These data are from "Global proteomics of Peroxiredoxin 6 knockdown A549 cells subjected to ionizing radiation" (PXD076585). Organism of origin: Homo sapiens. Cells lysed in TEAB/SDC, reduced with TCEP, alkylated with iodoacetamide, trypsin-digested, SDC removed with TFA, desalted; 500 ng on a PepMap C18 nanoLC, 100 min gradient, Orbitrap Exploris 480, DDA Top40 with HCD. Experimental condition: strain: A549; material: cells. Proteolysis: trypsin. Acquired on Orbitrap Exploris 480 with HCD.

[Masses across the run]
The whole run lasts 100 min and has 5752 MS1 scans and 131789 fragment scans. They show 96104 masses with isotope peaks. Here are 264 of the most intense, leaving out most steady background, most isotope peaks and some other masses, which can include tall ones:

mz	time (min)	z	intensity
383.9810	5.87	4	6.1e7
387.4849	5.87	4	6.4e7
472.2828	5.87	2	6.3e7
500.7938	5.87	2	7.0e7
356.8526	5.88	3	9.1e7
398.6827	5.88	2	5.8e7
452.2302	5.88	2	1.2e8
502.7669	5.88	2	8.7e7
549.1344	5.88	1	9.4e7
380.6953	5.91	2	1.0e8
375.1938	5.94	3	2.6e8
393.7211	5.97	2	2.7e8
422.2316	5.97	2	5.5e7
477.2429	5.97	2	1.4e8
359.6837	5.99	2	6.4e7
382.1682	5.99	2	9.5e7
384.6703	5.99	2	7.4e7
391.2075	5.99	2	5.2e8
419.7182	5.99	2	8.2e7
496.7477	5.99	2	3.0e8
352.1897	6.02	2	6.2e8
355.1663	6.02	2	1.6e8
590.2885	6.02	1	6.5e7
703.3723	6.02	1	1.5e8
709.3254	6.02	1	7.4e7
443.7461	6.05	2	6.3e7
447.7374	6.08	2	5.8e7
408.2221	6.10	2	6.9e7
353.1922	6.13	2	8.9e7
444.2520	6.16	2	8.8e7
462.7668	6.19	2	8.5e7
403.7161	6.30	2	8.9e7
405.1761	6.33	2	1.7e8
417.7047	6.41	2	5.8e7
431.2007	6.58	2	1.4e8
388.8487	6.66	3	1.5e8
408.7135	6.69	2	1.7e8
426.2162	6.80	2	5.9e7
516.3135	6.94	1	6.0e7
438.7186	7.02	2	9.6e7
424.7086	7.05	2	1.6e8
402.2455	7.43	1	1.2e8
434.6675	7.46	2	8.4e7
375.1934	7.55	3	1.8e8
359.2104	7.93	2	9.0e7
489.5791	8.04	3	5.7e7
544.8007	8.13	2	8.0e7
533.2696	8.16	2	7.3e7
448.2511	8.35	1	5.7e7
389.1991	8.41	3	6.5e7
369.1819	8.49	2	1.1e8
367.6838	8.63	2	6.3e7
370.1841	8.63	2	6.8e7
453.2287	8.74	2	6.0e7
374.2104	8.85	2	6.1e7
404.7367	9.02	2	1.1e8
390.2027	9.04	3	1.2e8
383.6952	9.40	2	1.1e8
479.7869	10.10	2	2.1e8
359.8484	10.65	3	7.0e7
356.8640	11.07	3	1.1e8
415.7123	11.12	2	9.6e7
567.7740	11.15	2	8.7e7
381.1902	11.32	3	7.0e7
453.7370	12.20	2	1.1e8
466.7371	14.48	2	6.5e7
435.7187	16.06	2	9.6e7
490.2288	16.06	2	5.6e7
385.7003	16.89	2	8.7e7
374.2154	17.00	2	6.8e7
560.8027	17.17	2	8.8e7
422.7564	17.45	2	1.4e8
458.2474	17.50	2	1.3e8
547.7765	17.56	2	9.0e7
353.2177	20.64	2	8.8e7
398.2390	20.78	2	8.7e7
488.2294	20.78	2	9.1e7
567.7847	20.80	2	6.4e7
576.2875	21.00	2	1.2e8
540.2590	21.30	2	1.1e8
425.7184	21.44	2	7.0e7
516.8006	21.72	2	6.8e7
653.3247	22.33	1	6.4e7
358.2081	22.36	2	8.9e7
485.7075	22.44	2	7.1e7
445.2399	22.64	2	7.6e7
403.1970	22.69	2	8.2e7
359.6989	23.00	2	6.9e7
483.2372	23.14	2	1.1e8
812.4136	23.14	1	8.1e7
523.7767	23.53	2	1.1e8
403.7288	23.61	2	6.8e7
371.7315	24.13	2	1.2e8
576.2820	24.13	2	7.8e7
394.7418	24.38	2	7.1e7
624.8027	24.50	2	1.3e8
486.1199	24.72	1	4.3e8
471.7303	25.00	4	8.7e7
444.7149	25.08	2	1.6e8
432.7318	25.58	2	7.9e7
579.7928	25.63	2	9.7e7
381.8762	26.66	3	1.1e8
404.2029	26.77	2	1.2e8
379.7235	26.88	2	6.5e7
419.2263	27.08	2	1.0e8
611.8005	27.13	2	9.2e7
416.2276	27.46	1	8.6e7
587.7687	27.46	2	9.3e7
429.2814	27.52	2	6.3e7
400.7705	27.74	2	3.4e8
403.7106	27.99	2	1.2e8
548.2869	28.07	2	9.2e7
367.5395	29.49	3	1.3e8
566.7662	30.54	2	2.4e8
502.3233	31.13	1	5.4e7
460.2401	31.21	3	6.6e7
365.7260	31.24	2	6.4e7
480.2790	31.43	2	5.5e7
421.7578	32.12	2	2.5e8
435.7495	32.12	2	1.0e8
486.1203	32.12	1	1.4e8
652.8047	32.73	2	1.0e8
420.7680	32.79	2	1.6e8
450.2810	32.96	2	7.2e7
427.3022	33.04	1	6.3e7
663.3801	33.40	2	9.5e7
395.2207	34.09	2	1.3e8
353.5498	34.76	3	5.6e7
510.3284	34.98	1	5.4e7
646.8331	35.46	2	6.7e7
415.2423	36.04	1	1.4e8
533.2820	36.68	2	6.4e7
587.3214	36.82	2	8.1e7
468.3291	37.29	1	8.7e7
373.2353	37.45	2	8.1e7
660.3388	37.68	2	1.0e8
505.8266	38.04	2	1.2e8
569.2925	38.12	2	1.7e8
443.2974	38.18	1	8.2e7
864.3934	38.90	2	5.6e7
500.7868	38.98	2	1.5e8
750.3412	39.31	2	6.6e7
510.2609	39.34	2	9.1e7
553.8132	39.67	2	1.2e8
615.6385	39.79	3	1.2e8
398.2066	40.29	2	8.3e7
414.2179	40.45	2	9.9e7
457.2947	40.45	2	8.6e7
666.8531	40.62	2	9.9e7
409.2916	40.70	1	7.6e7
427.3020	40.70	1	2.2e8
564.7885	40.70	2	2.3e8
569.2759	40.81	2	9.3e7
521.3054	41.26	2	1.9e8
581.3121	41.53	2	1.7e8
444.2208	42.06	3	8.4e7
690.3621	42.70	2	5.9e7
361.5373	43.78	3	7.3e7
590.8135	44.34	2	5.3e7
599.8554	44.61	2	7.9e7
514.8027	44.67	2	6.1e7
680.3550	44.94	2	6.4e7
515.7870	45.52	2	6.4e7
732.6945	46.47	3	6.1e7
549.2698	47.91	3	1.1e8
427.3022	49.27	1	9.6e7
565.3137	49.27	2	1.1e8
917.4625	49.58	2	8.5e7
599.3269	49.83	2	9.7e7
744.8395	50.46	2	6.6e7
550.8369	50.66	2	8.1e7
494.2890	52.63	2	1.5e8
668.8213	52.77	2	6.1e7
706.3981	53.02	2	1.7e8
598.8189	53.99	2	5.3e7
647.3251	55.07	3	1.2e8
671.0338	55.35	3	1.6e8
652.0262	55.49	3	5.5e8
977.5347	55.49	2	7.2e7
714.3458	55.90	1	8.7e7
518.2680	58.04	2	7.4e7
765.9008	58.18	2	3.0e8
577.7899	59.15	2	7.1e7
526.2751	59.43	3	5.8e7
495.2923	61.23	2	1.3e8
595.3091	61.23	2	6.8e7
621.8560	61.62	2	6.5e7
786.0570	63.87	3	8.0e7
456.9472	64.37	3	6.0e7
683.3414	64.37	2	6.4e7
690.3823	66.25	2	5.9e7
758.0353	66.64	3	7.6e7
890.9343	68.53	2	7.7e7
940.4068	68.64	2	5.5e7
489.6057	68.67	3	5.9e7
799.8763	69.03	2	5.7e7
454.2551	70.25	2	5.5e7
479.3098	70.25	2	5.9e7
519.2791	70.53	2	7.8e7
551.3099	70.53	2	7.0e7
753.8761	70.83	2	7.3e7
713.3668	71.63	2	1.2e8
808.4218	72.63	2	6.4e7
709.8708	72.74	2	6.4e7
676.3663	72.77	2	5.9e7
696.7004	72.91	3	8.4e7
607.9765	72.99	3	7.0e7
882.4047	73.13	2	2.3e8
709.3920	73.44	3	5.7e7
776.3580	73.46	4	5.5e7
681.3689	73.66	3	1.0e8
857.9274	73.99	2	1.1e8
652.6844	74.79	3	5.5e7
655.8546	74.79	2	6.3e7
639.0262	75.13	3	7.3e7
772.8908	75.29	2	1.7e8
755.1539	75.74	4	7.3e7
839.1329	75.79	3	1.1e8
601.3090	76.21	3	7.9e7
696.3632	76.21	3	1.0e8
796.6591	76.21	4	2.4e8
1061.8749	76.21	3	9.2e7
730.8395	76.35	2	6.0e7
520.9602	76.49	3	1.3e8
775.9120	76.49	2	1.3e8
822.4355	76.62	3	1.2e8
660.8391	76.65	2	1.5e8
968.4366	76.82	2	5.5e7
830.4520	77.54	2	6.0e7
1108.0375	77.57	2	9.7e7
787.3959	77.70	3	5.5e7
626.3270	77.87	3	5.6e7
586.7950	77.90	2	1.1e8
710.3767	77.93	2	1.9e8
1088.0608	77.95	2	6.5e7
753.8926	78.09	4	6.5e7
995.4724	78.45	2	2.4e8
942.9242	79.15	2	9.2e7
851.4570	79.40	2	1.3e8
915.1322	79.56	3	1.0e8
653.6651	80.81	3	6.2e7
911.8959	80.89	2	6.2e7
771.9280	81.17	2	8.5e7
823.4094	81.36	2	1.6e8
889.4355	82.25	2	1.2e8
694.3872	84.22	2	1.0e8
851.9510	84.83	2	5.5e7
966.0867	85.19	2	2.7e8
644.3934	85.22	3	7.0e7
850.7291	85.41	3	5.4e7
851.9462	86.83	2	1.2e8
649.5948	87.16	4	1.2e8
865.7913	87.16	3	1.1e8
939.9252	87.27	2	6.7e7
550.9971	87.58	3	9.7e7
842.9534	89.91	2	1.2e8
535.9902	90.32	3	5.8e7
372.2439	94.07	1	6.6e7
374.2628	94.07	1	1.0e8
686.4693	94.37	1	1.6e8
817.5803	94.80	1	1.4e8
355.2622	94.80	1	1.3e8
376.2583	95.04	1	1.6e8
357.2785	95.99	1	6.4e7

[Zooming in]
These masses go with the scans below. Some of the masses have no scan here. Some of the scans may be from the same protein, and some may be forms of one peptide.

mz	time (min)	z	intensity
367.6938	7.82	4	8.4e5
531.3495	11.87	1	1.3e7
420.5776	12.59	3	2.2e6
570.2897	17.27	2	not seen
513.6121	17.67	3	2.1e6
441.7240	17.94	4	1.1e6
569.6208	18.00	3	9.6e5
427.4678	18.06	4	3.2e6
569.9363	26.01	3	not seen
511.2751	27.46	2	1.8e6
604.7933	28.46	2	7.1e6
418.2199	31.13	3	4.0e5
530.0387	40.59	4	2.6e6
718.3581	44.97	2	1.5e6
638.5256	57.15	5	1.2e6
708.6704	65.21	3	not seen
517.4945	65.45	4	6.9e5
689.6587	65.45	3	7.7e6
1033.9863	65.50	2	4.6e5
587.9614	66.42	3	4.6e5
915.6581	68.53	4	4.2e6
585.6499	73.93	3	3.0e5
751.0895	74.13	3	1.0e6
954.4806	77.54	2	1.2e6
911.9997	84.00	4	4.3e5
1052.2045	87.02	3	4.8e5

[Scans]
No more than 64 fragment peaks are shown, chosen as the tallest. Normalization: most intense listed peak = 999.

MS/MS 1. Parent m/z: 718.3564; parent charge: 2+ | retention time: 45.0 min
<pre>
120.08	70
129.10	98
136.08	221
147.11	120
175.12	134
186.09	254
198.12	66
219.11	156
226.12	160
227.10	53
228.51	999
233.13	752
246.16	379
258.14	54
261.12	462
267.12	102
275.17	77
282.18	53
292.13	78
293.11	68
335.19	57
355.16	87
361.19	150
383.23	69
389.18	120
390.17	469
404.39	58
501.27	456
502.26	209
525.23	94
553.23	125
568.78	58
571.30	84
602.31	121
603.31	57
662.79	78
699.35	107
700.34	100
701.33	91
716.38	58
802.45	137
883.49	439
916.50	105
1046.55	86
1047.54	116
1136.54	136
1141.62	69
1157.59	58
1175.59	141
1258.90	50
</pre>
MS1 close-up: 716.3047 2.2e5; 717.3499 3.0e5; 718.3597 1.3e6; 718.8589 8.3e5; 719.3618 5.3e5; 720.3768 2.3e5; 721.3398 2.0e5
Peak annotations: y1 +K = 147.11, y2 +Q = 275.17, y4 +PE = 501.27, y5 +T = 602.31, y8 +PAL = 883.49, y9 +Y = 1046.55, y10 +Q[Deamidated] = 1175.59, b2 +PY = 261.12, b3 +Q[Deamidated] = 390.17, b4 +Y = 553.23, y1-H2O = 129.10, y2-NH3 = 258.14, y10-H2O = 1157.59, a2 = 233.13, a4 = 525.23, PE internal = 227.10, PAL internal = 282.18, YQ[Deamidated] internal = 293.11, PEQ internal = 355.16, PALT internal = 383.23, immonium Y = 136.08
ID: PYQ[Deamidated]YPALTPEQK
Match confidence: near certain, 99%
Other candidates: none
From: Fructose-bisphosphate aldolase A (ALDOA, P04075)

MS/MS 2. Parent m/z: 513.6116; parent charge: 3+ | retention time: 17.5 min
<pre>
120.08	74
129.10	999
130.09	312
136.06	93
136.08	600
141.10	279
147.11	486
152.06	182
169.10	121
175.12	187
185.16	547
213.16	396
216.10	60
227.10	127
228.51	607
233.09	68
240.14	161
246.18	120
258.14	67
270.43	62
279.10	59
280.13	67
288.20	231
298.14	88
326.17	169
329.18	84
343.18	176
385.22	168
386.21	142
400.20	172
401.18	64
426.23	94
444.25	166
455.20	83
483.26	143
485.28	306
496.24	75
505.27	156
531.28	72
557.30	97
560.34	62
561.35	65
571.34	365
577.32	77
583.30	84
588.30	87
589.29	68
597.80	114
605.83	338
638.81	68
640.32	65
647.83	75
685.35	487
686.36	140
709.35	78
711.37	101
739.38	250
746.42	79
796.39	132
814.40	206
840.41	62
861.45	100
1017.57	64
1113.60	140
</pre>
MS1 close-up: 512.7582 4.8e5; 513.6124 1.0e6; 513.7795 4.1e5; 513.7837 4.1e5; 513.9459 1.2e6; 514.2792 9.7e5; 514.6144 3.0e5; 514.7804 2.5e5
Peak annotations: y1 +K = 147.11, y2 +V = 246.18, y5 +PEV = 571.34, y9 = 1113.60, y9^2 = 557.30, y10^2 +P = 605.83, b2 +KE = 258.14, b3 +A = 329.18, b4 +P = 426.23, b10^2 = 597.80, y1-H2O = 129.10, y1-NH3 = 130.09, b2-H2O = 240.14, b5-H2O = 505.27, b10-NH3^2 = 589.29, b11-NH3^2 = 638.81, EAP-H2O internal = 280.13, EAP internal = 298.14, PEV internal = 326.17, PPME internal = 455.20
ID: KEAPPMEK[Carbamidomethyl]PEVVK
Match confidence: long shot, 35%
Other candidates: KEAPPM[Carbamidomethyl]EKPEVVK (long shot, 25%); KEAPPME[Carbamidomethyl]KPEVVK (long shot, 15%)
The fragments leave the site open.
From: Small ribosomal subunit protein uS19 (RPS15, P62841), if the peptide is right

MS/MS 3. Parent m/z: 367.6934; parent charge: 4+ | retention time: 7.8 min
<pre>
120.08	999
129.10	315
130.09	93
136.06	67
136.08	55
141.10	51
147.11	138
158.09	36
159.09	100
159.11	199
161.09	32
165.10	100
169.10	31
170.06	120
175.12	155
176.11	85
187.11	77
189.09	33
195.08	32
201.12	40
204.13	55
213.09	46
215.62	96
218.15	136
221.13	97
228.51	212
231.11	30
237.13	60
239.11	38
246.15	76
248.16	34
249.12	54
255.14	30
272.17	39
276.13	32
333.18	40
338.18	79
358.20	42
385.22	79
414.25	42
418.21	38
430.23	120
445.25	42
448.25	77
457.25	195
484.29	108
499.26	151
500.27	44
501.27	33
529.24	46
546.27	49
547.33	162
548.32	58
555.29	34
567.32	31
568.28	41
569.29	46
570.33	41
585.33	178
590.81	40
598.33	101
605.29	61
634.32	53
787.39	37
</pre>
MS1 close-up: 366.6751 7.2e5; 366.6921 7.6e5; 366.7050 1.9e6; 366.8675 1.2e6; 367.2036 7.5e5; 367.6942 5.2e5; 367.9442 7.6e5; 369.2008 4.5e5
Peak annotations: y1 +R = 175.12, y7 = 787.39, y9^2 +HK[Carbamidomethyl] = 555.29, y10^2 +A = 590.81, y11^2 +S = 634.32, b2 +VT = 201.12, y1-NH3 = 158.09, y4-NH3 = 501.27
ID: VTSAHK[Carbamidomethyl]GPDETLR
Match confidence: long shot, 15%
Other candidates: VTSAH[Carbamidomethyl]KGPDETLR (long shot, 10%); VTSAHKGPD[Carbamidomethyl]ETLR (long shot, 5%)
The fragments leave the site open.
From: Bifunctional phosphoribosylaminoimidazole carboxylase/phosphoribosylaminoimidazole succinocarboxamide synthetase (PAICS, P22234), if the peptide is right

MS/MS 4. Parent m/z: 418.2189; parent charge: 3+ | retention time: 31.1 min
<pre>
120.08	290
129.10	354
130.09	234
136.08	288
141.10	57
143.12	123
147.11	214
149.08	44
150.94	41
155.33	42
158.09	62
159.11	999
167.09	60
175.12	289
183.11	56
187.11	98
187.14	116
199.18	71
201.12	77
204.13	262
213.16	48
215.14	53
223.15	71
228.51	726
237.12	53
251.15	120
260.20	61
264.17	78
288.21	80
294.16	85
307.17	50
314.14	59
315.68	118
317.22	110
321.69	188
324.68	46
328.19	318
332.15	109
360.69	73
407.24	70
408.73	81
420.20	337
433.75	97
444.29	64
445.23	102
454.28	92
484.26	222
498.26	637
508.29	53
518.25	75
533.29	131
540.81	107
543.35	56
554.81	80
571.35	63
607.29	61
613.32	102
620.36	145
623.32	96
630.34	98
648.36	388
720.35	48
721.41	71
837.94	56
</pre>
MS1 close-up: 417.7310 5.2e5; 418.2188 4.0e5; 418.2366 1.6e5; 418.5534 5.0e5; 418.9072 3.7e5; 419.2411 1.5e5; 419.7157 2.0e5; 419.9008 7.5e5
Peak annotations: y1 +R = 175.12, y3 +MN = 420.20, y4 +L = 533.29, y5 +P = 630.34, y5^2 = 315.68, b3 +VGH = 294.16, b4 +L = 407.24, b6 +SE = 623.32, b7 +P = 720.35, b7^2 = 360.69, y1-NH3 = 158.09, y5-NH3 = 613.32, a2 = 129.10
ID: VGHLSEPLMNR
Match confidence: near certain, 99%
Other candidates: none
From: FAST kinase domain-containing protein 4 (TBRG4, Q969Z0)

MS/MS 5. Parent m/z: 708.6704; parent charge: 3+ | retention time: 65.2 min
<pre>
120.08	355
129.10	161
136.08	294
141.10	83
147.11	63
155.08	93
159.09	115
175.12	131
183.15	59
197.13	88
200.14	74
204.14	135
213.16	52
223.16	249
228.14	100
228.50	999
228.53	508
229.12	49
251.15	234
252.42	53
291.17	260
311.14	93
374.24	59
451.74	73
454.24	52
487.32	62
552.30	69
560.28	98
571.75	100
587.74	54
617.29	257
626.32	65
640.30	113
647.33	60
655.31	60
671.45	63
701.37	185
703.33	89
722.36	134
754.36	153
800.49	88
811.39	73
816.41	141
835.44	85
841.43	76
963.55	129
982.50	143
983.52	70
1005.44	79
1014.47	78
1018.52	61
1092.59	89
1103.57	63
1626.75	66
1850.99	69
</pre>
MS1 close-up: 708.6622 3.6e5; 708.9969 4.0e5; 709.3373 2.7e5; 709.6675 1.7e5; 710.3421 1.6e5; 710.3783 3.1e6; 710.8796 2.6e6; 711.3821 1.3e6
Peak annotations: y1 +K[Carbamidomethyl] = 204.14, y2 +S = 291.17, y5 +PND = 617.29, y8 +C[Carbamidomethyl]ID = 1005.44, y9^2 +H = 571.75, b2 +HL = 251.15, b6 = 722.36, b7 +L = 835.44, b8 +F = 982.50, b9^2 +H = 560.28, b10^2 +C[Carbamidomethyl] = 640.30, b12^2 +ID = 754.36, a2 = 223.16, immonium F = 120.08
ID: HLNEIDLFHC[Carbamidomethyl]IDPNDSK[Carbamidomethyl]
Match confidence: toss-up, 40%
Other candidates: HLNEIDLFHC[Carbamidomethyl]IDPND[Carbamidomethyl]SK (long shot, 10%)
The fragments leave the site open.
From: Prostaglandin E synthase 3 (PTGES3, Q15185), if the peptide is right

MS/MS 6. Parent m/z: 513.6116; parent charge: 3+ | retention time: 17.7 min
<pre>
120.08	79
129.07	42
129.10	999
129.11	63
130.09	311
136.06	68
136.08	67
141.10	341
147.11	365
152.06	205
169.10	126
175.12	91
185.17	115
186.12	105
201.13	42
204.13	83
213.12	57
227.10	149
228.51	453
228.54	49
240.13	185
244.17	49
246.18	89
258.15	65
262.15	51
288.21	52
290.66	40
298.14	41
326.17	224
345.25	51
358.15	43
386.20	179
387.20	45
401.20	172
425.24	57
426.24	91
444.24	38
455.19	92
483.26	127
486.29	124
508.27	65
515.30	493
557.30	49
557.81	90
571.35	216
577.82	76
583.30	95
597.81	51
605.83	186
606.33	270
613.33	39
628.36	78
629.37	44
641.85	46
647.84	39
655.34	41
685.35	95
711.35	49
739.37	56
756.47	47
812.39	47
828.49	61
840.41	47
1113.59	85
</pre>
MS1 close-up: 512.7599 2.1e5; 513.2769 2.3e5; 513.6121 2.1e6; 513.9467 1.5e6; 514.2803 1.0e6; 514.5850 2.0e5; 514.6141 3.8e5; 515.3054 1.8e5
Peak annotations: y1 +K = 147.11, y2 +V = 246.18, y3 +V = 345.25, y5 +PE = 571.35, y7 +EK = 828.49, y9 +PM[Carbamidomethyl] = 1113.59, y9^2 = 557.30, y10^2 +P = 605.83, b2 +KE = 258.15, b4 +AP = 426.24, b5^2 +P = 262.15, b6 +M[Carbamidomethyl] = 711.35, b10^2 = 597.81, y1-H2O = 129.10, y1-NH3 = 130.09, b2-H2O = 240.13, EAP internal = 298.14, PEV internal = 326.17, PEVV internal = 425.24, y10^2 iso1 = 606.33
ID: KEAPPM[Carbamidomethyl]EKPEVVK
Match confidence: long shot, 35%
Other candidates: K[Carbamidomethyl]EAPPMEKPEVVK (long shot, 15%); KEAPPMEK[Carbamidomethyl]PEVVK (long shot, 10%); [Carbamidomethyl]-KEAPPMEKPEVVK (long shot, 5%)
The fragments leave the site open.
From: Small ribosomal subunit protein uS19 (RPS15, P62841), if the peptide is right

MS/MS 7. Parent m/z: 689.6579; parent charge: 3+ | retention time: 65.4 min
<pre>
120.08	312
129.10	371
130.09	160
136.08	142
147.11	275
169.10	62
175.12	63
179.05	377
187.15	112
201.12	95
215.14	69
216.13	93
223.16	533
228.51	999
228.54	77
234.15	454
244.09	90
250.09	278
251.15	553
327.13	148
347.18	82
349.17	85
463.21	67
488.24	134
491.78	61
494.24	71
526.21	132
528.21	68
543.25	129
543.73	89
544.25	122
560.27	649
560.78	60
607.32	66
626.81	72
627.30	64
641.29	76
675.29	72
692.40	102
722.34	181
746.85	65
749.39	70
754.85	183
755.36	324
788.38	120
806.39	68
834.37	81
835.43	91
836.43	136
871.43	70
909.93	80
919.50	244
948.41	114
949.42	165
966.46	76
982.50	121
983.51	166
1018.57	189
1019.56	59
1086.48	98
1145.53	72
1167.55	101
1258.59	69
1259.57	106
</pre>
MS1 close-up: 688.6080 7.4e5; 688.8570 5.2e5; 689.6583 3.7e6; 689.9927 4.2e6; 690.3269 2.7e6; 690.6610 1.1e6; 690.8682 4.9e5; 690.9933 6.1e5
Peak annotations: y1 +K = 147.11, y2 +S = 234.15, y3 +D = 349.17, y4 +N = 463.21, y5 +P = 560.27, y6 +D = 675.29, y7 +I = 788.38, y8 +C[Carbamidomethyl] = 948.41, b2 +HL = 251.15, b4 +NE = 494.24, b5 +I = 607.32, b6 +D = 722.34, b7 +L = 835.43, b8 +F = 982.50, y1-H2O = 129.10, y1-NH3 = 130.09, y2-H2O = 216.13, b3-H2O = 347.18, a2 = 223.16, DPN internal = 327.13, HC[Carbamidomethyl]ID internal = 526.21, immonium F = 120.08
ID: HLNEIDLFHC[Carbamidomethyl]IDPNDSK
Match confidence: near certain, 99%
Other candidates: none
From: Prostaglandin E synthase 3 (PTGES3, Q15185)

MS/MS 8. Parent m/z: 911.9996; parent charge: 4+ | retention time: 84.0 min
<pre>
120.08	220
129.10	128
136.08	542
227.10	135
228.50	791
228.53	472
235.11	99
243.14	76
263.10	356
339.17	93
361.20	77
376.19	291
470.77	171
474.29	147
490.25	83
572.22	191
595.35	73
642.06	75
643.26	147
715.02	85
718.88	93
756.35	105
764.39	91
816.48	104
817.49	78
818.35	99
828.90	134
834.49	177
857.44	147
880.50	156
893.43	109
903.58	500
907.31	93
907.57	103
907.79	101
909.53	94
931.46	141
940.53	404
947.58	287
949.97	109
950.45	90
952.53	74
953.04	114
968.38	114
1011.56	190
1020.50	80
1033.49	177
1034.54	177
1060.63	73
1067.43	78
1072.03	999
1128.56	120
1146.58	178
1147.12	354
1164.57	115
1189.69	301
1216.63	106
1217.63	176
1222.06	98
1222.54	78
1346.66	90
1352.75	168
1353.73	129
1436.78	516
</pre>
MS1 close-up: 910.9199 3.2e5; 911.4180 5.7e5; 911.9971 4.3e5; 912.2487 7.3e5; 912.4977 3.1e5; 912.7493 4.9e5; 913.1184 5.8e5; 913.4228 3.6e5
Peak annotations: y9 = 940.53, y9^2 = 470.77, y10 +A = 1011.56, y15 = 1436.78, y15^2 = 718.88, y18^2 +PLL = 880.50, y20^2 +SG = 952.53, y23^2 +PEY = 1147.12, b8 = 834.49, b9 +L = 947.58, b9^2 = 474.29, b10 +L = 1060.63, b11 +E = 1189.69, b11^2 = 595.35, b12 +Y = 1352.75, y1-H2O = 129.10, b8-H2O = 816.48, PGPS internal = 339.17, immonium Y = 136.08, y20^2 iso1 = 953.04
ID: LLHINATALLEYPEYSGPLLPASAVAPGPSALDRK
Match confidence: very likely, 90%
Other candidates: none
From: FAST kinase domain-containing protein 4 (TBRG4, Q969Z0)

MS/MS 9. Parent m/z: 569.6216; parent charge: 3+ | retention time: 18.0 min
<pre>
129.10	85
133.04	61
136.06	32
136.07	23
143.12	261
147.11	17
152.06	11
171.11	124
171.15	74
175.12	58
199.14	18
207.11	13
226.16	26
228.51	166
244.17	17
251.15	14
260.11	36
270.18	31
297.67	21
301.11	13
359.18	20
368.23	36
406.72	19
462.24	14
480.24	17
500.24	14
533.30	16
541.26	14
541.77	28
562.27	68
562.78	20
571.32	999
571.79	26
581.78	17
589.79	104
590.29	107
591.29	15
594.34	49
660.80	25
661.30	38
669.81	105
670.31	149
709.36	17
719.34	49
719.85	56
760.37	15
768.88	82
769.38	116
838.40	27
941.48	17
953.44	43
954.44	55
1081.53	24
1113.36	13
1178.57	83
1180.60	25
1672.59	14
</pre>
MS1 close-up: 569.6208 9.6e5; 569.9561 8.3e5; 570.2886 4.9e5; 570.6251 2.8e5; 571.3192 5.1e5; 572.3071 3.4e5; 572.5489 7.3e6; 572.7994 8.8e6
Peak annotations: y1 +R = 175.12, y4 +YKQ = 594.34, y4^2 = 297.67, y5 +D = 709.36, y6 +E = 838.40, y7 +D = 953.44, y8 +K = 1081.53, y8^2 = 541.26, y9 +P = 1178.57, y9^2 = 589.79, y10^2 +C[Carbamidomethyl] = 669.81, y11^2 +V = 719.34, y12^2 +V = 768.88, b2 +AV = 171.11, b3 +V = 270.18, y10-H2O^2 = 660.80, y10-NH3^2 = 661.30, y12-NH3^2 = 760.37, a2 = 143.12, VVC[Carbamidomethyl] internal = 359.18, immonium C(cam) = 133.04, immonium Y = 136.07, y9^2 iso1 = 590.29, y10^2 iso1 = 670.31, y11^2 iso1 = 719.85, y12^2 iso1 = 769.38
ID: AVVVC[Carbamidomethyl]PKDEDYKQR
Match confidence: near certain, 99%
Other candidates: none
From: Heterogeneous nuclear ribonucleoprotein U (HNRNPU, Q00839)

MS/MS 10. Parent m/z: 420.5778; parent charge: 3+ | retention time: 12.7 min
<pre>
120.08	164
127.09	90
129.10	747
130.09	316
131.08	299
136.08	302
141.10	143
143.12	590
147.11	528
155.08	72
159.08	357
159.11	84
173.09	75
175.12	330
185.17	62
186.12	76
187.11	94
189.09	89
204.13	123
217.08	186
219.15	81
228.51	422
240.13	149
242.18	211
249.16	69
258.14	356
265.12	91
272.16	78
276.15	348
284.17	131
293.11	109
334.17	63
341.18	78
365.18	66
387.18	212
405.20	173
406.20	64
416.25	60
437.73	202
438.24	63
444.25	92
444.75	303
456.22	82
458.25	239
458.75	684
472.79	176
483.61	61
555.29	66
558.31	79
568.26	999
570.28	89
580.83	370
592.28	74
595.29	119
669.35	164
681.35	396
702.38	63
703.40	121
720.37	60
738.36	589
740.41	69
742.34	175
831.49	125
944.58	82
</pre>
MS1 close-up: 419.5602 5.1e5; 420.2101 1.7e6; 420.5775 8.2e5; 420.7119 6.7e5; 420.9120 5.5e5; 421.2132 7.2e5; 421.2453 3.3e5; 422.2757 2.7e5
Peak annotations: y1 +K = 147.11, y5 = 703.40, y6 +K = 831.49, y6^2 = 416.25, y7 +L = 944.58, y7^2 = 472.79, y9^2 +SE = 580.83, b2 +VS = 187.11, y1-H2O = 129.10, y1-NH3 = 130.09, b6-NH3 = 669.35, a2 = 159.11
ID: VSELKEELK[Carbamidomethyl]K
Match confidence: long shot, 35%
Other candidates: VSELKEE[Carbamidomethyl]LKK (long shot, 20%); VSELKE[Carbamidomethyl]ELKK (long shot, 15%)
The fragments leave the site open.
From: Heterogeneous nuclear ribonucleoprotein U (HNRNPU, Q00839), if the peptide is right

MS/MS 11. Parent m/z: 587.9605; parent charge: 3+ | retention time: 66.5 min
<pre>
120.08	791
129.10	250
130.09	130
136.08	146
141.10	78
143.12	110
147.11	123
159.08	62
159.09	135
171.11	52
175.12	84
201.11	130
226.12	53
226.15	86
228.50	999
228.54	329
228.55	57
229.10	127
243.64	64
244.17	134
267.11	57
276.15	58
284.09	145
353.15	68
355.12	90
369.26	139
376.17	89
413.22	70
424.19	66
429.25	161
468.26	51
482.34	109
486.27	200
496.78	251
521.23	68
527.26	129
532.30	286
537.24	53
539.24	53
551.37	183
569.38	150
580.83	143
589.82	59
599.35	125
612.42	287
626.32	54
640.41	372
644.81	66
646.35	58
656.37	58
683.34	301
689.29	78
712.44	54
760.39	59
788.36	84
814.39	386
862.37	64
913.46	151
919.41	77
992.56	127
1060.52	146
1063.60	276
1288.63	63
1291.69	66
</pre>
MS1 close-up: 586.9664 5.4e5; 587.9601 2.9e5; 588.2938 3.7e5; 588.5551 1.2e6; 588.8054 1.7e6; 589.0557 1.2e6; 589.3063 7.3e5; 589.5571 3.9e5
Peak annotations: y1 +K = 147.11, y5 = 429.25, y7 +GL = 599.35, y8 +I = 712.44, b5 = 689.29, b6 +V = 788.36, b7 +M = 919.41, y1-H2O = 129.10, y1-NH3 = 130.09, b2-H2O = 226.12, a3 = 376.17
ID: KDC[Carbamidomethyl]E[Carbamidomethyl]VVMMIGLPGAGK
Match confidence: long shot, 15%
Other candidates: KD[Carbamidomethyl]C[Carbamidomethyl]EVVMMIGLPGAGK (long shot, 10%); K[Carbamidomethyl]DC[Carbamidomethyl]EVVMMIGLPGAGK (long shot, 10%)
The fragments leave the site open.
From: Heterogeneous nuclear ribonucleoprotein U (HNRNPU, Q00839), if the peptide is right

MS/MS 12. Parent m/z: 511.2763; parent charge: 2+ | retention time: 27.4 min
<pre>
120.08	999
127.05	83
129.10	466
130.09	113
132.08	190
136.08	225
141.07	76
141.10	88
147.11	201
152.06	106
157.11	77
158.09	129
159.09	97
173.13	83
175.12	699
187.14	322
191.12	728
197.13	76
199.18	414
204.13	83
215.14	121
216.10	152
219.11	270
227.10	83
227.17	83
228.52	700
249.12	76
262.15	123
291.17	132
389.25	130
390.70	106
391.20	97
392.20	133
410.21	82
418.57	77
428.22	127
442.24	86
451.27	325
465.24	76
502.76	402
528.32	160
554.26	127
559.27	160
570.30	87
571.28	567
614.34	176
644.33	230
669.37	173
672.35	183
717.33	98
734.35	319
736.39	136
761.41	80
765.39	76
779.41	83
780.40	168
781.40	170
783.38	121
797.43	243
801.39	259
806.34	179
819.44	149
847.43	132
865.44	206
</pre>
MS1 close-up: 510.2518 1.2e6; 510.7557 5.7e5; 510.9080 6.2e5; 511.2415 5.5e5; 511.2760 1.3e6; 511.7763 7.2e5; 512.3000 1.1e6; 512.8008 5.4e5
Peak annotations: y1 +R = 175.12, y3 +YI = 451.27, y7 = 865.44, b5 = 571.28, b6 +Y = 734.35, b7 +I = 847.43, y1-H2O = 157.11, y1-NH3 = 158.09, b5-NH3 = 554.26, a7 = 819.44, precursor-NH3^2 = 502.76, immonium Y = 136.08
ID: REIGDYIR
Match confidence: near certain, 98%
Other candidates: none
From: H/ACA ribonucleoprotein complex subunit DKC1 (DKC1, O60832)
Probably co-isolated: AFELMHSGK (2+, m/z 510.25): y1 = 147.11, y2 = 204.13, b2 = 219.11, y3 = 291.17, y5 = 559.27, y6 = 672.35, y7 = 801.39

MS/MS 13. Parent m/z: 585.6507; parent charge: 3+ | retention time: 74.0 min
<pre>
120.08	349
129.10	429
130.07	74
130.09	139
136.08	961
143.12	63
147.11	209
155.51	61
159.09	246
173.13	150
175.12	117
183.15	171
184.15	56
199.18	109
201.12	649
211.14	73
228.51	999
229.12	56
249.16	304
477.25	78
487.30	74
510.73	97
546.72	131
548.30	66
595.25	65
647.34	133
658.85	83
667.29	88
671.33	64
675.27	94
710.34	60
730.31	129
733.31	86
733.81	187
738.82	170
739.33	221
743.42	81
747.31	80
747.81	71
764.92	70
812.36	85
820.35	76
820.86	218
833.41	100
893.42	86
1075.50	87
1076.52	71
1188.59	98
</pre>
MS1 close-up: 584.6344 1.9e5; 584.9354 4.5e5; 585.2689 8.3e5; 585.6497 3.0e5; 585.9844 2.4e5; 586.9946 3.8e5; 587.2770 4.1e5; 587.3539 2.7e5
Peak annotations: y1 +R = 175.12, y4 +NVV = 487.30, y5 +C[Carbamidomethyl] = 647.34, y6 +W = 833.41, y8 +NQ = 1075.50, y9 +L = 1188.59, y10^2 +K = 658.85, b2 +DL = 229.12, a2 = 201.12, immonium W = 159.09
ID: DLPIKLNQWC[Carbamidomethyl]NVVR
Match confidence: near certain, 99%
Other candidates: none
From: Bifunctional glutamate/proline--tRNA ligase (EPRS1, P07814)

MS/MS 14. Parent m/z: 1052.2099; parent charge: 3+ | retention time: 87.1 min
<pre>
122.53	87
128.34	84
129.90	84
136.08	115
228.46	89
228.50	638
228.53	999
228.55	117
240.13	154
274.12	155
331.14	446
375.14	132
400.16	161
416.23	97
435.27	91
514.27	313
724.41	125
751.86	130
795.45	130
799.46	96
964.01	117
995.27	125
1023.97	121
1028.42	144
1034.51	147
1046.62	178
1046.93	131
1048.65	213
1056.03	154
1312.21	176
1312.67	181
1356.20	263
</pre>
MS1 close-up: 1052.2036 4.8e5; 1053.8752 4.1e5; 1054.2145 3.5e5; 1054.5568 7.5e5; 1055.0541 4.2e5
Peak annotations: y5 = 514.27, y7 +PI = 724.41, y8 +A = 795.45, y19^2 = 1056.03, y24^2 = 1312.67, y25^2 +S = 1356.20, b2 +IC[Carbamidomethyl] = 274.12, b3 +G = 331.14, immonium Y = 136.08
ID: IC[Carbamidomethyl]GLSPTTTLAIYFEVVNQHN[Deamidated]APIPQGGR
Match confidence: toss-up, 45%
Other candidates: IC[Carbamidomethyl]GLSPTTTLAIYFEVVN[Deamidated]QHNAPIPQGGR (long shot, 30%); IC[Carbamidomethyl]GLSPTTTLAIYFEVVNQ[Deamidated]HNAPIPQGGR (long shot, 10%)
The fragments leave the site open.
From: Protein transport protein Sec23A (SEC23A, Q15436)

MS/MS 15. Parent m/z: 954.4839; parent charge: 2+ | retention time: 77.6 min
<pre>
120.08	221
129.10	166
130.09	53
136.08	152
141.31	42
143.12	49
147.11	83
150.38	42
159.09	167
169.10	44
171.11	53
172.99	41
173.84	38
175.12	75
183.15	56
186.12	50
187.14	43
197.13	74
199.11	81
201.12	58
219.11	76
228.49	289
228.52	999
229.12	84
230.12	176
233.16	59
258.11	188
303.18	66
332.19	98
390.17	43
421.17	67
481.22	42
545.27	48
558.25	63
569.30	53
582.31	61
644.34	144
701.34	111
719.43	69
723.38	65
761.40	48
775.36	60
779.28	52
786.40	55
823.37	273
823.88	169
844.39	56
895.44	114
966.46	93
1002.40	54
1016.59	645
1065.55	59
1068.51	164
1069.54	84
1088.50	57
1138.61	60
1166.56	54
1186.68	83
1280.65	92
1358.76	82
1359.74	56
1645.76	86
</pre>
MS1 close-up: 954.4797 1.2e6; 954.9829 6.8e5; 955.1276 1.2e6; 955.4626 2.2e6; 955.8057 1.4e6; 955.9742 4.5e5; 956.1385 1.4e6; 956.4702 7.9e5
Peak annotations: y1 +R = 175.12, y3 +AG = 303.18, y7 = 719.43, y10 +PTV = 1016.59, y12 +GI = 1186.68, y14 +GD = 1358.76, b2 +[Carbamidomethyl]-AE = 258.11, b3 +Y = 421.17, b7 = 779.28, a2 = 230.12, immonium F = 120.08, immonium Y = 136.08
ID: [Carbamidomethyl]-AEYEGDGIPTVFVAVAGR
Match confidence: toss-up, 55%
Other candidates: AE[Carbamidomethyl]YEGDGIPTVFVAVAGR (long shot, 20%)
The fragments leave the site open.
From: Bifunctional phosphoribosylaminoimidazole carboxylase/phosphoribosylaminoimidazole succinocarboxamide synthetase (PAICS, P22234), if the peptide is right

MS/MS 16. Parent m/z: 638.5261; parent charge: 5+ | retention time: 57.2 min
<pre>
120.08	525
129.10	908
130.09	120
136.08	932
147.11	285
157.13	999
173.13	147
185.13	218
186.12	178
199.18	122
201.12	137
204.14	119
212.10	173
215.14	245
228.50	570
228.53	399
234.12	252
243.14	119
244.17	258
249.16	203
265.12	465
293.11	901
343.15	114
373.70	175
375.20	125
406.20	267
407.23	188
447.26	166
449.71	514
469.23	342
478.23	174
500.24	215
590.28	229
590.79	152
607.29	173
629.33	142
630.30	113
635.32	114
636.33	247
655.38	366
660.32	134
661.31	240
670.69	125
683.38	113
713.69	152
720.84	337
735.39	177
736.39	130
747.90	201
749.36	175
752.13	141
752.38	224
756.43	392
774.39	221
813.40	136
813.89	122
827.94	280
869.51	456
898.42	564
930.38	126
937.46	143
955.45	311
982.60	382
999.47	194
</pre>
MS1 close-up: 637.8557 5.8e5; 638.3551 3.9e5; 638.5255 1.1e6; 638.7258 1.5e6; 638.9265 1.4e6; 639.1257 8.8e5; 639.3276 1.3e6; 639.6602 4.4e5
Peak annotations: y1 +K = 147.11, y5 = 607.29, y8 +PGH = 898.42, y8^2 = 449.71, y9 +T = 999.47, y9^2 = 500.24, y13^2 = 720.84, y14^2 +K[Carbamidomethyl] = 813.40, y18^3 = 670.69, y19^3 +E = 713.69, b2 +AL = 185.13, b6 = 661.31, b7 +I = 774.39, b8 +Y = 937.46, b8^2 = 469.23, y1-H2O = 129.10, y1-NH3 = 130.09, b12-H2O^2 = 660.32, a2 = 157.13, a3 = 244.17, PNM internal = 343.15, YLE internal = 406.20, immonium Y = 136.08
ID: ALSDHHIYLEGTLLK[Carbamidomethyl]PNMVTPGHAC[Carbamidomethyl]TQK
Match confidence: long shot, 30%
Other candidates: ALSDHHIYLEGTLLKPNM[Carbamidomethyl]VTPGHAC[Carbamidomethyl]TQK (long shot, 5%)
The fragments leave the site open.
From: Fructose-bisphosphate aldolase A (ALDOA, P04075), if the peptide is right

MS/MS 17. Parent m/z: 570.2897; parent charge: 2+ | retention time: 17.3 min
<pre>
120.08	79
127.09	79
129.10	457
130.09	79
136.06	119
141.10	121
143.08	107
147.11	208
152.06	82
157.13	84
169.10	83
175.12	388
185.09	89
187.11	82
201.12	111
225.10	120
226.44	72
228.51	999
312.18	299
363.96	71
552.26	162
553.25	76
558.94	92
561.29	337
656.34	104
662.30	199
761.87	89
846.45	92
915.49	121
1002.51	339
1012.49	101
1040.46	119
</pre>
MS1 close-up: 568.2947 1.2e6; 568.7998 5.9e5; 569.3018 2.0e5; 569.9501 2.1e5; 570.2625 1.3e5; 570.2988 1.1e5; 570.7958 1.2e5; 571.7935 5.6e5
Peak annotations: none made
ID: unknown

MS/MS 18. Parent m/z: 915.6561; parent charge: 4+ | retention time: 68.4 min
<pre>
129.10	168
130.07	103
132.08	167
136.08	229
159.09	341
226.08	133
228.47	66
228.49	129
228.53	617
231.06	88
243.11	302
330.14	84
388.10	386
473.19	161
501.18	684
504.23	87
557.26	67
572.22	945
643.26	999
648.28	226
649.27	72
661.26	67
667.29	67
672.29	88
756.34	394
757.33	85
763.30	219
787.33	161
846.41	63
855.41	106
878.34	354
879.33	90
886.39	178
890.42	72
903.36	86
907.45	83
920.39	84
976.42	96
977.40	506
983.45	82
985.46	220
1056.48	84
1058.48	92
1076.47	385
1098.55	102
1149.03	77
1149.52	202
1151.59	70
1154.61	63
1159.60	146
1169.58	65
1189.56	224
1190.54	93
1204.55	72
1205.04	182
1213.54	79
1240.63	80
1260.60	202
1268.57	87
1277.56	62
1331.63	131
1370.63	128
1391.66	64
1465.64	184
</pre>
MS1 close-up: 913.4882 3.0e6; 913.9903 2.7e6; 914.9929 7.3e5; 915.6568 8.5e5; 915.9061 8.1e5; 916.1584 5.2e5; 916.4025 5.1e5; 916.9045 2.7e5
Peak annotations: y5 = 667.29, y11 = 1465.64, y14^2 +GQ[Deamidated]K = 890.42, y15^2 +W = 983.45, y18^2 +GQF = 1149.52, y19^2 +Q = 1213.54, y20^2 +Q = 1277.56, y21^2 +W = 1370.63, b2 +NQ = 243.11, b3 +S = 330.14, b8 = 920.39, y19-H2O^2 = 1204.55, y19-NH3^2 = 1205.04, y20-H2O^2 = 1268.57, b2-NH3 = 226.08, b6-NH3 = 661.26, b8-NH3 = 903.36, immonium Y = 136.08, immonium W = 159.09
ID: NQSQGYNQWQQGQFWGQ[Deamidated]KPWSQHYHQGYY
Match confidence: toss-up, 60%
Other candidates: NQSQGYNQWQQGQ[Deamidated]FWGQKPWSQHYHQGYY (long shot, 15%)
The fragments leave the site open.
From: Heterogeneous nuclear ribonucleoprotein U (HNRNPU, Q00839), if the peptide is right

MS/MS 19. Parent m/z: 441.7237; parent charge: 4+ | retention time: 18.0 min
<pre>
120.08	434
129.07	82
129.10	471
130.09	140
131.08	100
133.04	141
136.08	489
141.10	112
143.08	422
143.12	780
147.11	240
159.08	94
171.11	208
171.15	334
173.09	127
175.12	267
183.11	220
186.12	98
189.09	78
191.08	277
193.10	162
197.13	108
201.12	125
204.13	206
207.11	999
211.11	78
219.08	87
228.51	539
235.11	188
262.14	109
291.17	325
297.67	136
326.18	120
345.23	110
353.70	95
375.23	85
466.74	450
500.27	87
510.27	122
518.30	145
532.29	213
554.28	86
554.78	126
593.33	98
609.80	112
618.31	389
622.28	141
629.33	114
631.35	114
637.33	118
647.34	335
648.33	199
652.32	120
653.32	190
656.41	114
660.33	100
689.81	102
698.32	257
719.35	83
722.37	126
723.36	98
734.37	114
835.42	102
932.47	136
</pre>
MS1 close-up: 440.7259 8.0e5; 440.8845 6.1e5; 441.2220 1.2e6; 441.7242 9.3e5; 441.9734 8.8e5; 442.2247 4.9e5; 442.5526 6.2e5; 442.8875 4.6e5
Peak annotations: y1 +R = 175.12, y4^2 +YK[Carbamidomethyl]Q = 326.18, y9^2 = 618.31, y10^2 +C[Carbamidomethyl] = 698.32, b2 +AV = 171.11, y9-NH3^2 = 609.80, y10-NH3^2 = 689.81, a2 = 143.12, immonium C(cam) = 133.04, immonium Y = 136.08
ID: AVVVC[Carbamidomethyl]PKDEDYK[Carbamidomethyl]QR
Match confidence: long shot, 15%
Other candidates: AVVVC[Carbamidomethyl]PK[Carbamidomethyl]DEDYKQR (long shot, 10%)
The fragments leave the site open.
From: Heterogeneous nuclear ribonucleoprotein U (HNRNPU, Q00839), if the peptide is right

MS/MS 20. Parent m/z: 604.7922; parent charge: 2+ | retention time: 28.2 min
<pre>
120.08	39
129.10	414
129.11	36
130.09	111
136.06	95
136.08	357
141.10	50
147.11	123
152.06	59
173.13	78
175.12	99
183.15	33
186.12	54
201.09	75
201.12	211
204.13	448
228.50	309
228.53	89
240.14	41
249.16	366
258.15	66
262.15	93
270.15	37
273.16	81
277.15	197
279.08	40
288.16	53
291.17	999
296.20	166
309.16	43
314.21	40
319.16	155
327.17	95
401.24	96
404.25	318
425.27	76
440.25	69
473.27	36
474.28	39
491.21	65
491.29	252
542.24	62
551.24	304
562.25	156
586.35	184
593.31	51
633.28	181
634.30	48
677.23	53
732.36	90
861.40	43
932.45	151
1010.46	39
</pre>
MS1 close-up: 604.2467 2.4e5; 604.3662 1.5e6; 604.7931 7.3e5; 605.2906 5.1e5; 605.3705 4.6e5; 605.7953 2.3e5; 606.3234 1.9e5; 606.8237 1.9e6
Peak annotations: y1 +K = 147.11, y2 +D[Carbamidomethyl] = 319.16, y4 +GD = 491.21, y5 +A = 562.25, y6 +A = 633.28, y7 +V = 732.36, y8 +E = 861.40, y9 +A = 932.45, b2 +YL = 277.15, y1-H2O = 129.10, y1-NH3 = 130.09, a2 = 249.16, immonium Y = 136.08
ID: YLAEVAAGDD[Carbamidomethyl]K
Match confidence: likely, 70%
Other candidates: none
From: 14-3-3 protein zeta/delta (YWHAZ, P63104), if the peptide is right

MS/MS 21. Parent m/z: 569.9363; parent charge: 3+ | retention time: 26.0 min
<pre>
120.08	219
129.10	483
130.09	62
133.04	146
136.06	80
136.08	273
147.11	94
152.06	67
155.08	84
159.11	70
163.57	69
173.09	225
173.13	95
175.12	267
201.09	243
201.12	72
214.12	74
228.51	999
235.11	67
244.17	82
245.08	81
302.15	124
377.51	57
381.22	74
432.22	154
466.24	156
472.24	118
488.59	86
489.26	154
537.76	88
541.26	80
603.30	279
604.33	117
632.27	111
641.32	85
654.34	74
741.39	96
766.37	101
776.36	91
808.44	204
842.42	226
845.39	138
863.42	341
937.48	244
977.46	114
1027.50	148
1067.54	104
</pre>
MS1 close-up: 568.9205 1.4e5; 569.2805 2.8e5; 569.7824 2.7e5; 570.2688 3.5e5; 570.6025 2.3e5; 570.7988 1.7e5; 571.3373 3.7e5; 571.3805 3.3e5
Peak annotations: y1 +R = 175.12, y3 +YQ = 466.24, y4 +H = 603.30, y4^2 = 302.15, y5 +Y = 766.37, y6 +P = 863.42, y6^2 = 432.22, y7 +N = 977.46, b4 = 472.24, b5 +C[Carbamidomethyl] = 632.27, b7 +VN = 845.39, immonium C(cam) = 133.04, immonium Y = 136.08
ID: KDEVC[Carbamidomethyl]VNPYHYQR
Match confidence: near certain, 99%
Other candidates: none
From: Mothers against decapentaplegic homolog 3 (SMAD3, P84022) (or a close relative)

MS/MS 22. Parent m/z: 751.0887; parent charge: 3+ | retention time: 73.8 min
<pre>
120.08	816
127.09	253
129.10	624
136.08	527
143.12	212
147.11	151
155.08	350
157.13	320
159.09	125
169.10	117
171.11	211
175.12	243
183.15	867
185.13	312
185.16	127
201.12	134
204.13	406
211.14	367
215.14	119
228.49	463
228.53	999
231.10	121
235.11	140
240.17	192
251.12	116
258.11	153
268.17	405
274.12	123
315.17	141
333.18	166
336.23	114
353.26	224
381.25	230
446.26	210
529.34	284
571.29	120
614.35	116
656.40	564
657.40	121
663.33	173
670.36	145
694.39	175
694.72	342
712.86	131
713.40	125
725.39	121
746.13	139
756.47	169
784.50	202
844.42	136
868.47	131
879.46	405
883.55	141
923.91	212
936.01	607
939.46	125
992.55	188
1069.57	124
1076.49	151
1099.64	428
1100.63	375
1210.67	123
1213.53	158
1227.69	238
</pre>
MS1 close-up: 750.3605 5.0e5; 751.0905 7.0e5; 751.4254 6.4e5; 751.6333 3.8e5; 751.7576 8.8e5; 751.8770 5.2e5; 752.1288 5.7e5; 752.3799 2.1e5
Peak annotations: y1 +K = 147.11, y2 +E[Carbamidomethyl] = 333.18, y3 +L = 446.26, y5 +PI = 656.40, y6 +K = 784.50, y7 +V = 883.55, y9 +SE = 1099.64, y10 +Q = 1227.69, y10^2 = 614.35, y15^2 = 879.46, y16^2 +L = 936.01, y17^2 +I = 992.55, y18^3 +P = 694.39, y19^2 +G = 1069.57, b2 +IG = 171.11, b3 +P = 268.17, b4 +I = 381.25, y1-H2O = 129.10, y2-H2O = 315.17, y10-NH3 = 1210.67, a2 = 143.12, a3 = 240.17, a4 = 353.26, y18^3 iso1 = 694.72
ID: IGPILDNSTLQSEVKPILE[Carbamidomethyl]K
Match confidence: likely, 70%
Other candidates: none
From: Serine/threonine-protein phosphatase 2A 65 kDa regulatory subunit A alpha isoform (PPP2R1A, P30153), if the peptide is right

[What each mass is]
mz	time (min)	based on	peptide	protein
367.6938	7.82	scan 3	VTSAHK[Carbamidomethyl]GPDETLR (only a guess)	PAICS, if the peptide is right
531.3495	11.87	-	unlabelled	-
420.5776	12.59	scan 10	VSELKEELK[Carbamidomethyl]K (only a guess)	HNRNPU, if the peptide is right
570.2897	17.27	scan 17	unlabelled	-
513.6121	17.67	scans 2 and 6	KEAPPMEK[Carbamidomethyl]PEVVK (only a guess)	RPS15, if the peptide is right
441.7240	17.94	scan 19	AVVVC[Carbamidomethyl]PKDEDYK[Carbamidomethyl]QR (only a guess)	HNRNPU, if the peptide is right
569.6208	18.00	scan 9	AVVVC[Carbamidomethyl]PKDEDYKQR	HNRNPU
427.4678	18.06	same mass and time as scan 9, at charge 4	AVVVC[Carbamidomethyl]PKDEDYKQR	HNRNPU
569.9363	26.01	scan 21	KDEVC[Carbamidomethyl]VNPYHYQR	SMAD3 (or a close relative)
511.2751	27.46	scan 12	REIGDYIR	DKC1
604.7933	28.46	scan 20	YLAEVAAGDD[Carbamidomethyl]K (uncertain)	YWHAZ, if the peptide is right
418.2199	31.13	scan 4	VGHLSEPLMNR	TBRG4
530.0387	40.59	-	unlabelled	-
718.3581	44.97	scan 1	PYQ[Deamidated]YPALTPEQK	ALDOA
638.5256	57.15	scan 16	ALSDHHIYLEGTLLK[Carbamidomethyl]PNMVTPGHAC[Carbamidomethyl]TQK (only a guess)	ALDOA, if the peptide is right
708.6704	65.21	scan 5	HLNEIDLFHC[Carbamidomethyl]IDPNDSK[Carbamidomethyl] (only a guess)	PTGES3, if the peptide is right
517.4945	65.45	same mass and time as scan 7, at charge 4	HLNEIDLFHC[Carbamidomethyl]IDPNDSK	PTGES3
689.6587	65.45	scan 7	HLNEIDLFHC[Carbamidomethyl]IDPNDSK	PTGES3
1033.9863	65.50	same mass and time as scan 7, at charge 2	HLNEIDLFHC[Carbamidomethyl]IDPNDSK	PTGES3
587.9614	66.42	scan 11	KDC[Carbamidomethyl]E[Carbamidomethyl]VVMMIGLPGAGK (only a guess)	HNRNPU, if the peptide is right
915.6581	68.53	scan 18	NQSQGYNQWQQGQFWGQ[Deamidated]KPWSQHYHQGYY (uncertain)	HNRNPU, if the peptide is right
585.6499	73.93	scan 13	DLPIKLNQWC[Carbamidomethyl]NVVR	EPRS1
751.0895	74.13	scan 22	IGPILDNSTLQSEVKPILE[Carbamidomethyl]K (uncertain)	PPP2R1A, if the peptide is right
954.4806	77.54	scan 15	[Carbamidomethyl]-AEYEGDGIPTVFVAVAGR (uncertain)	PAICS, if the peptide is right
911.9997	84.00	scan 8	LLHINATALLEYPEYSGPLLPASAVAPGPSALDRK	TBRG4
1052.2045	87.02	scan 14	IC[Carbamidomethyl]GLSPTTTLAIYFEVVNQHN[Deamidated]APIPQGGR (site uncertain)	SEC23A

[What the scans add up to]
- Scans 4 and 8: 2 peptides of FAST kinase domain-containing protein 4 (TBRG4, Q969Z0). These scans cover residues 231-241 and 454-488 of its 631 residues.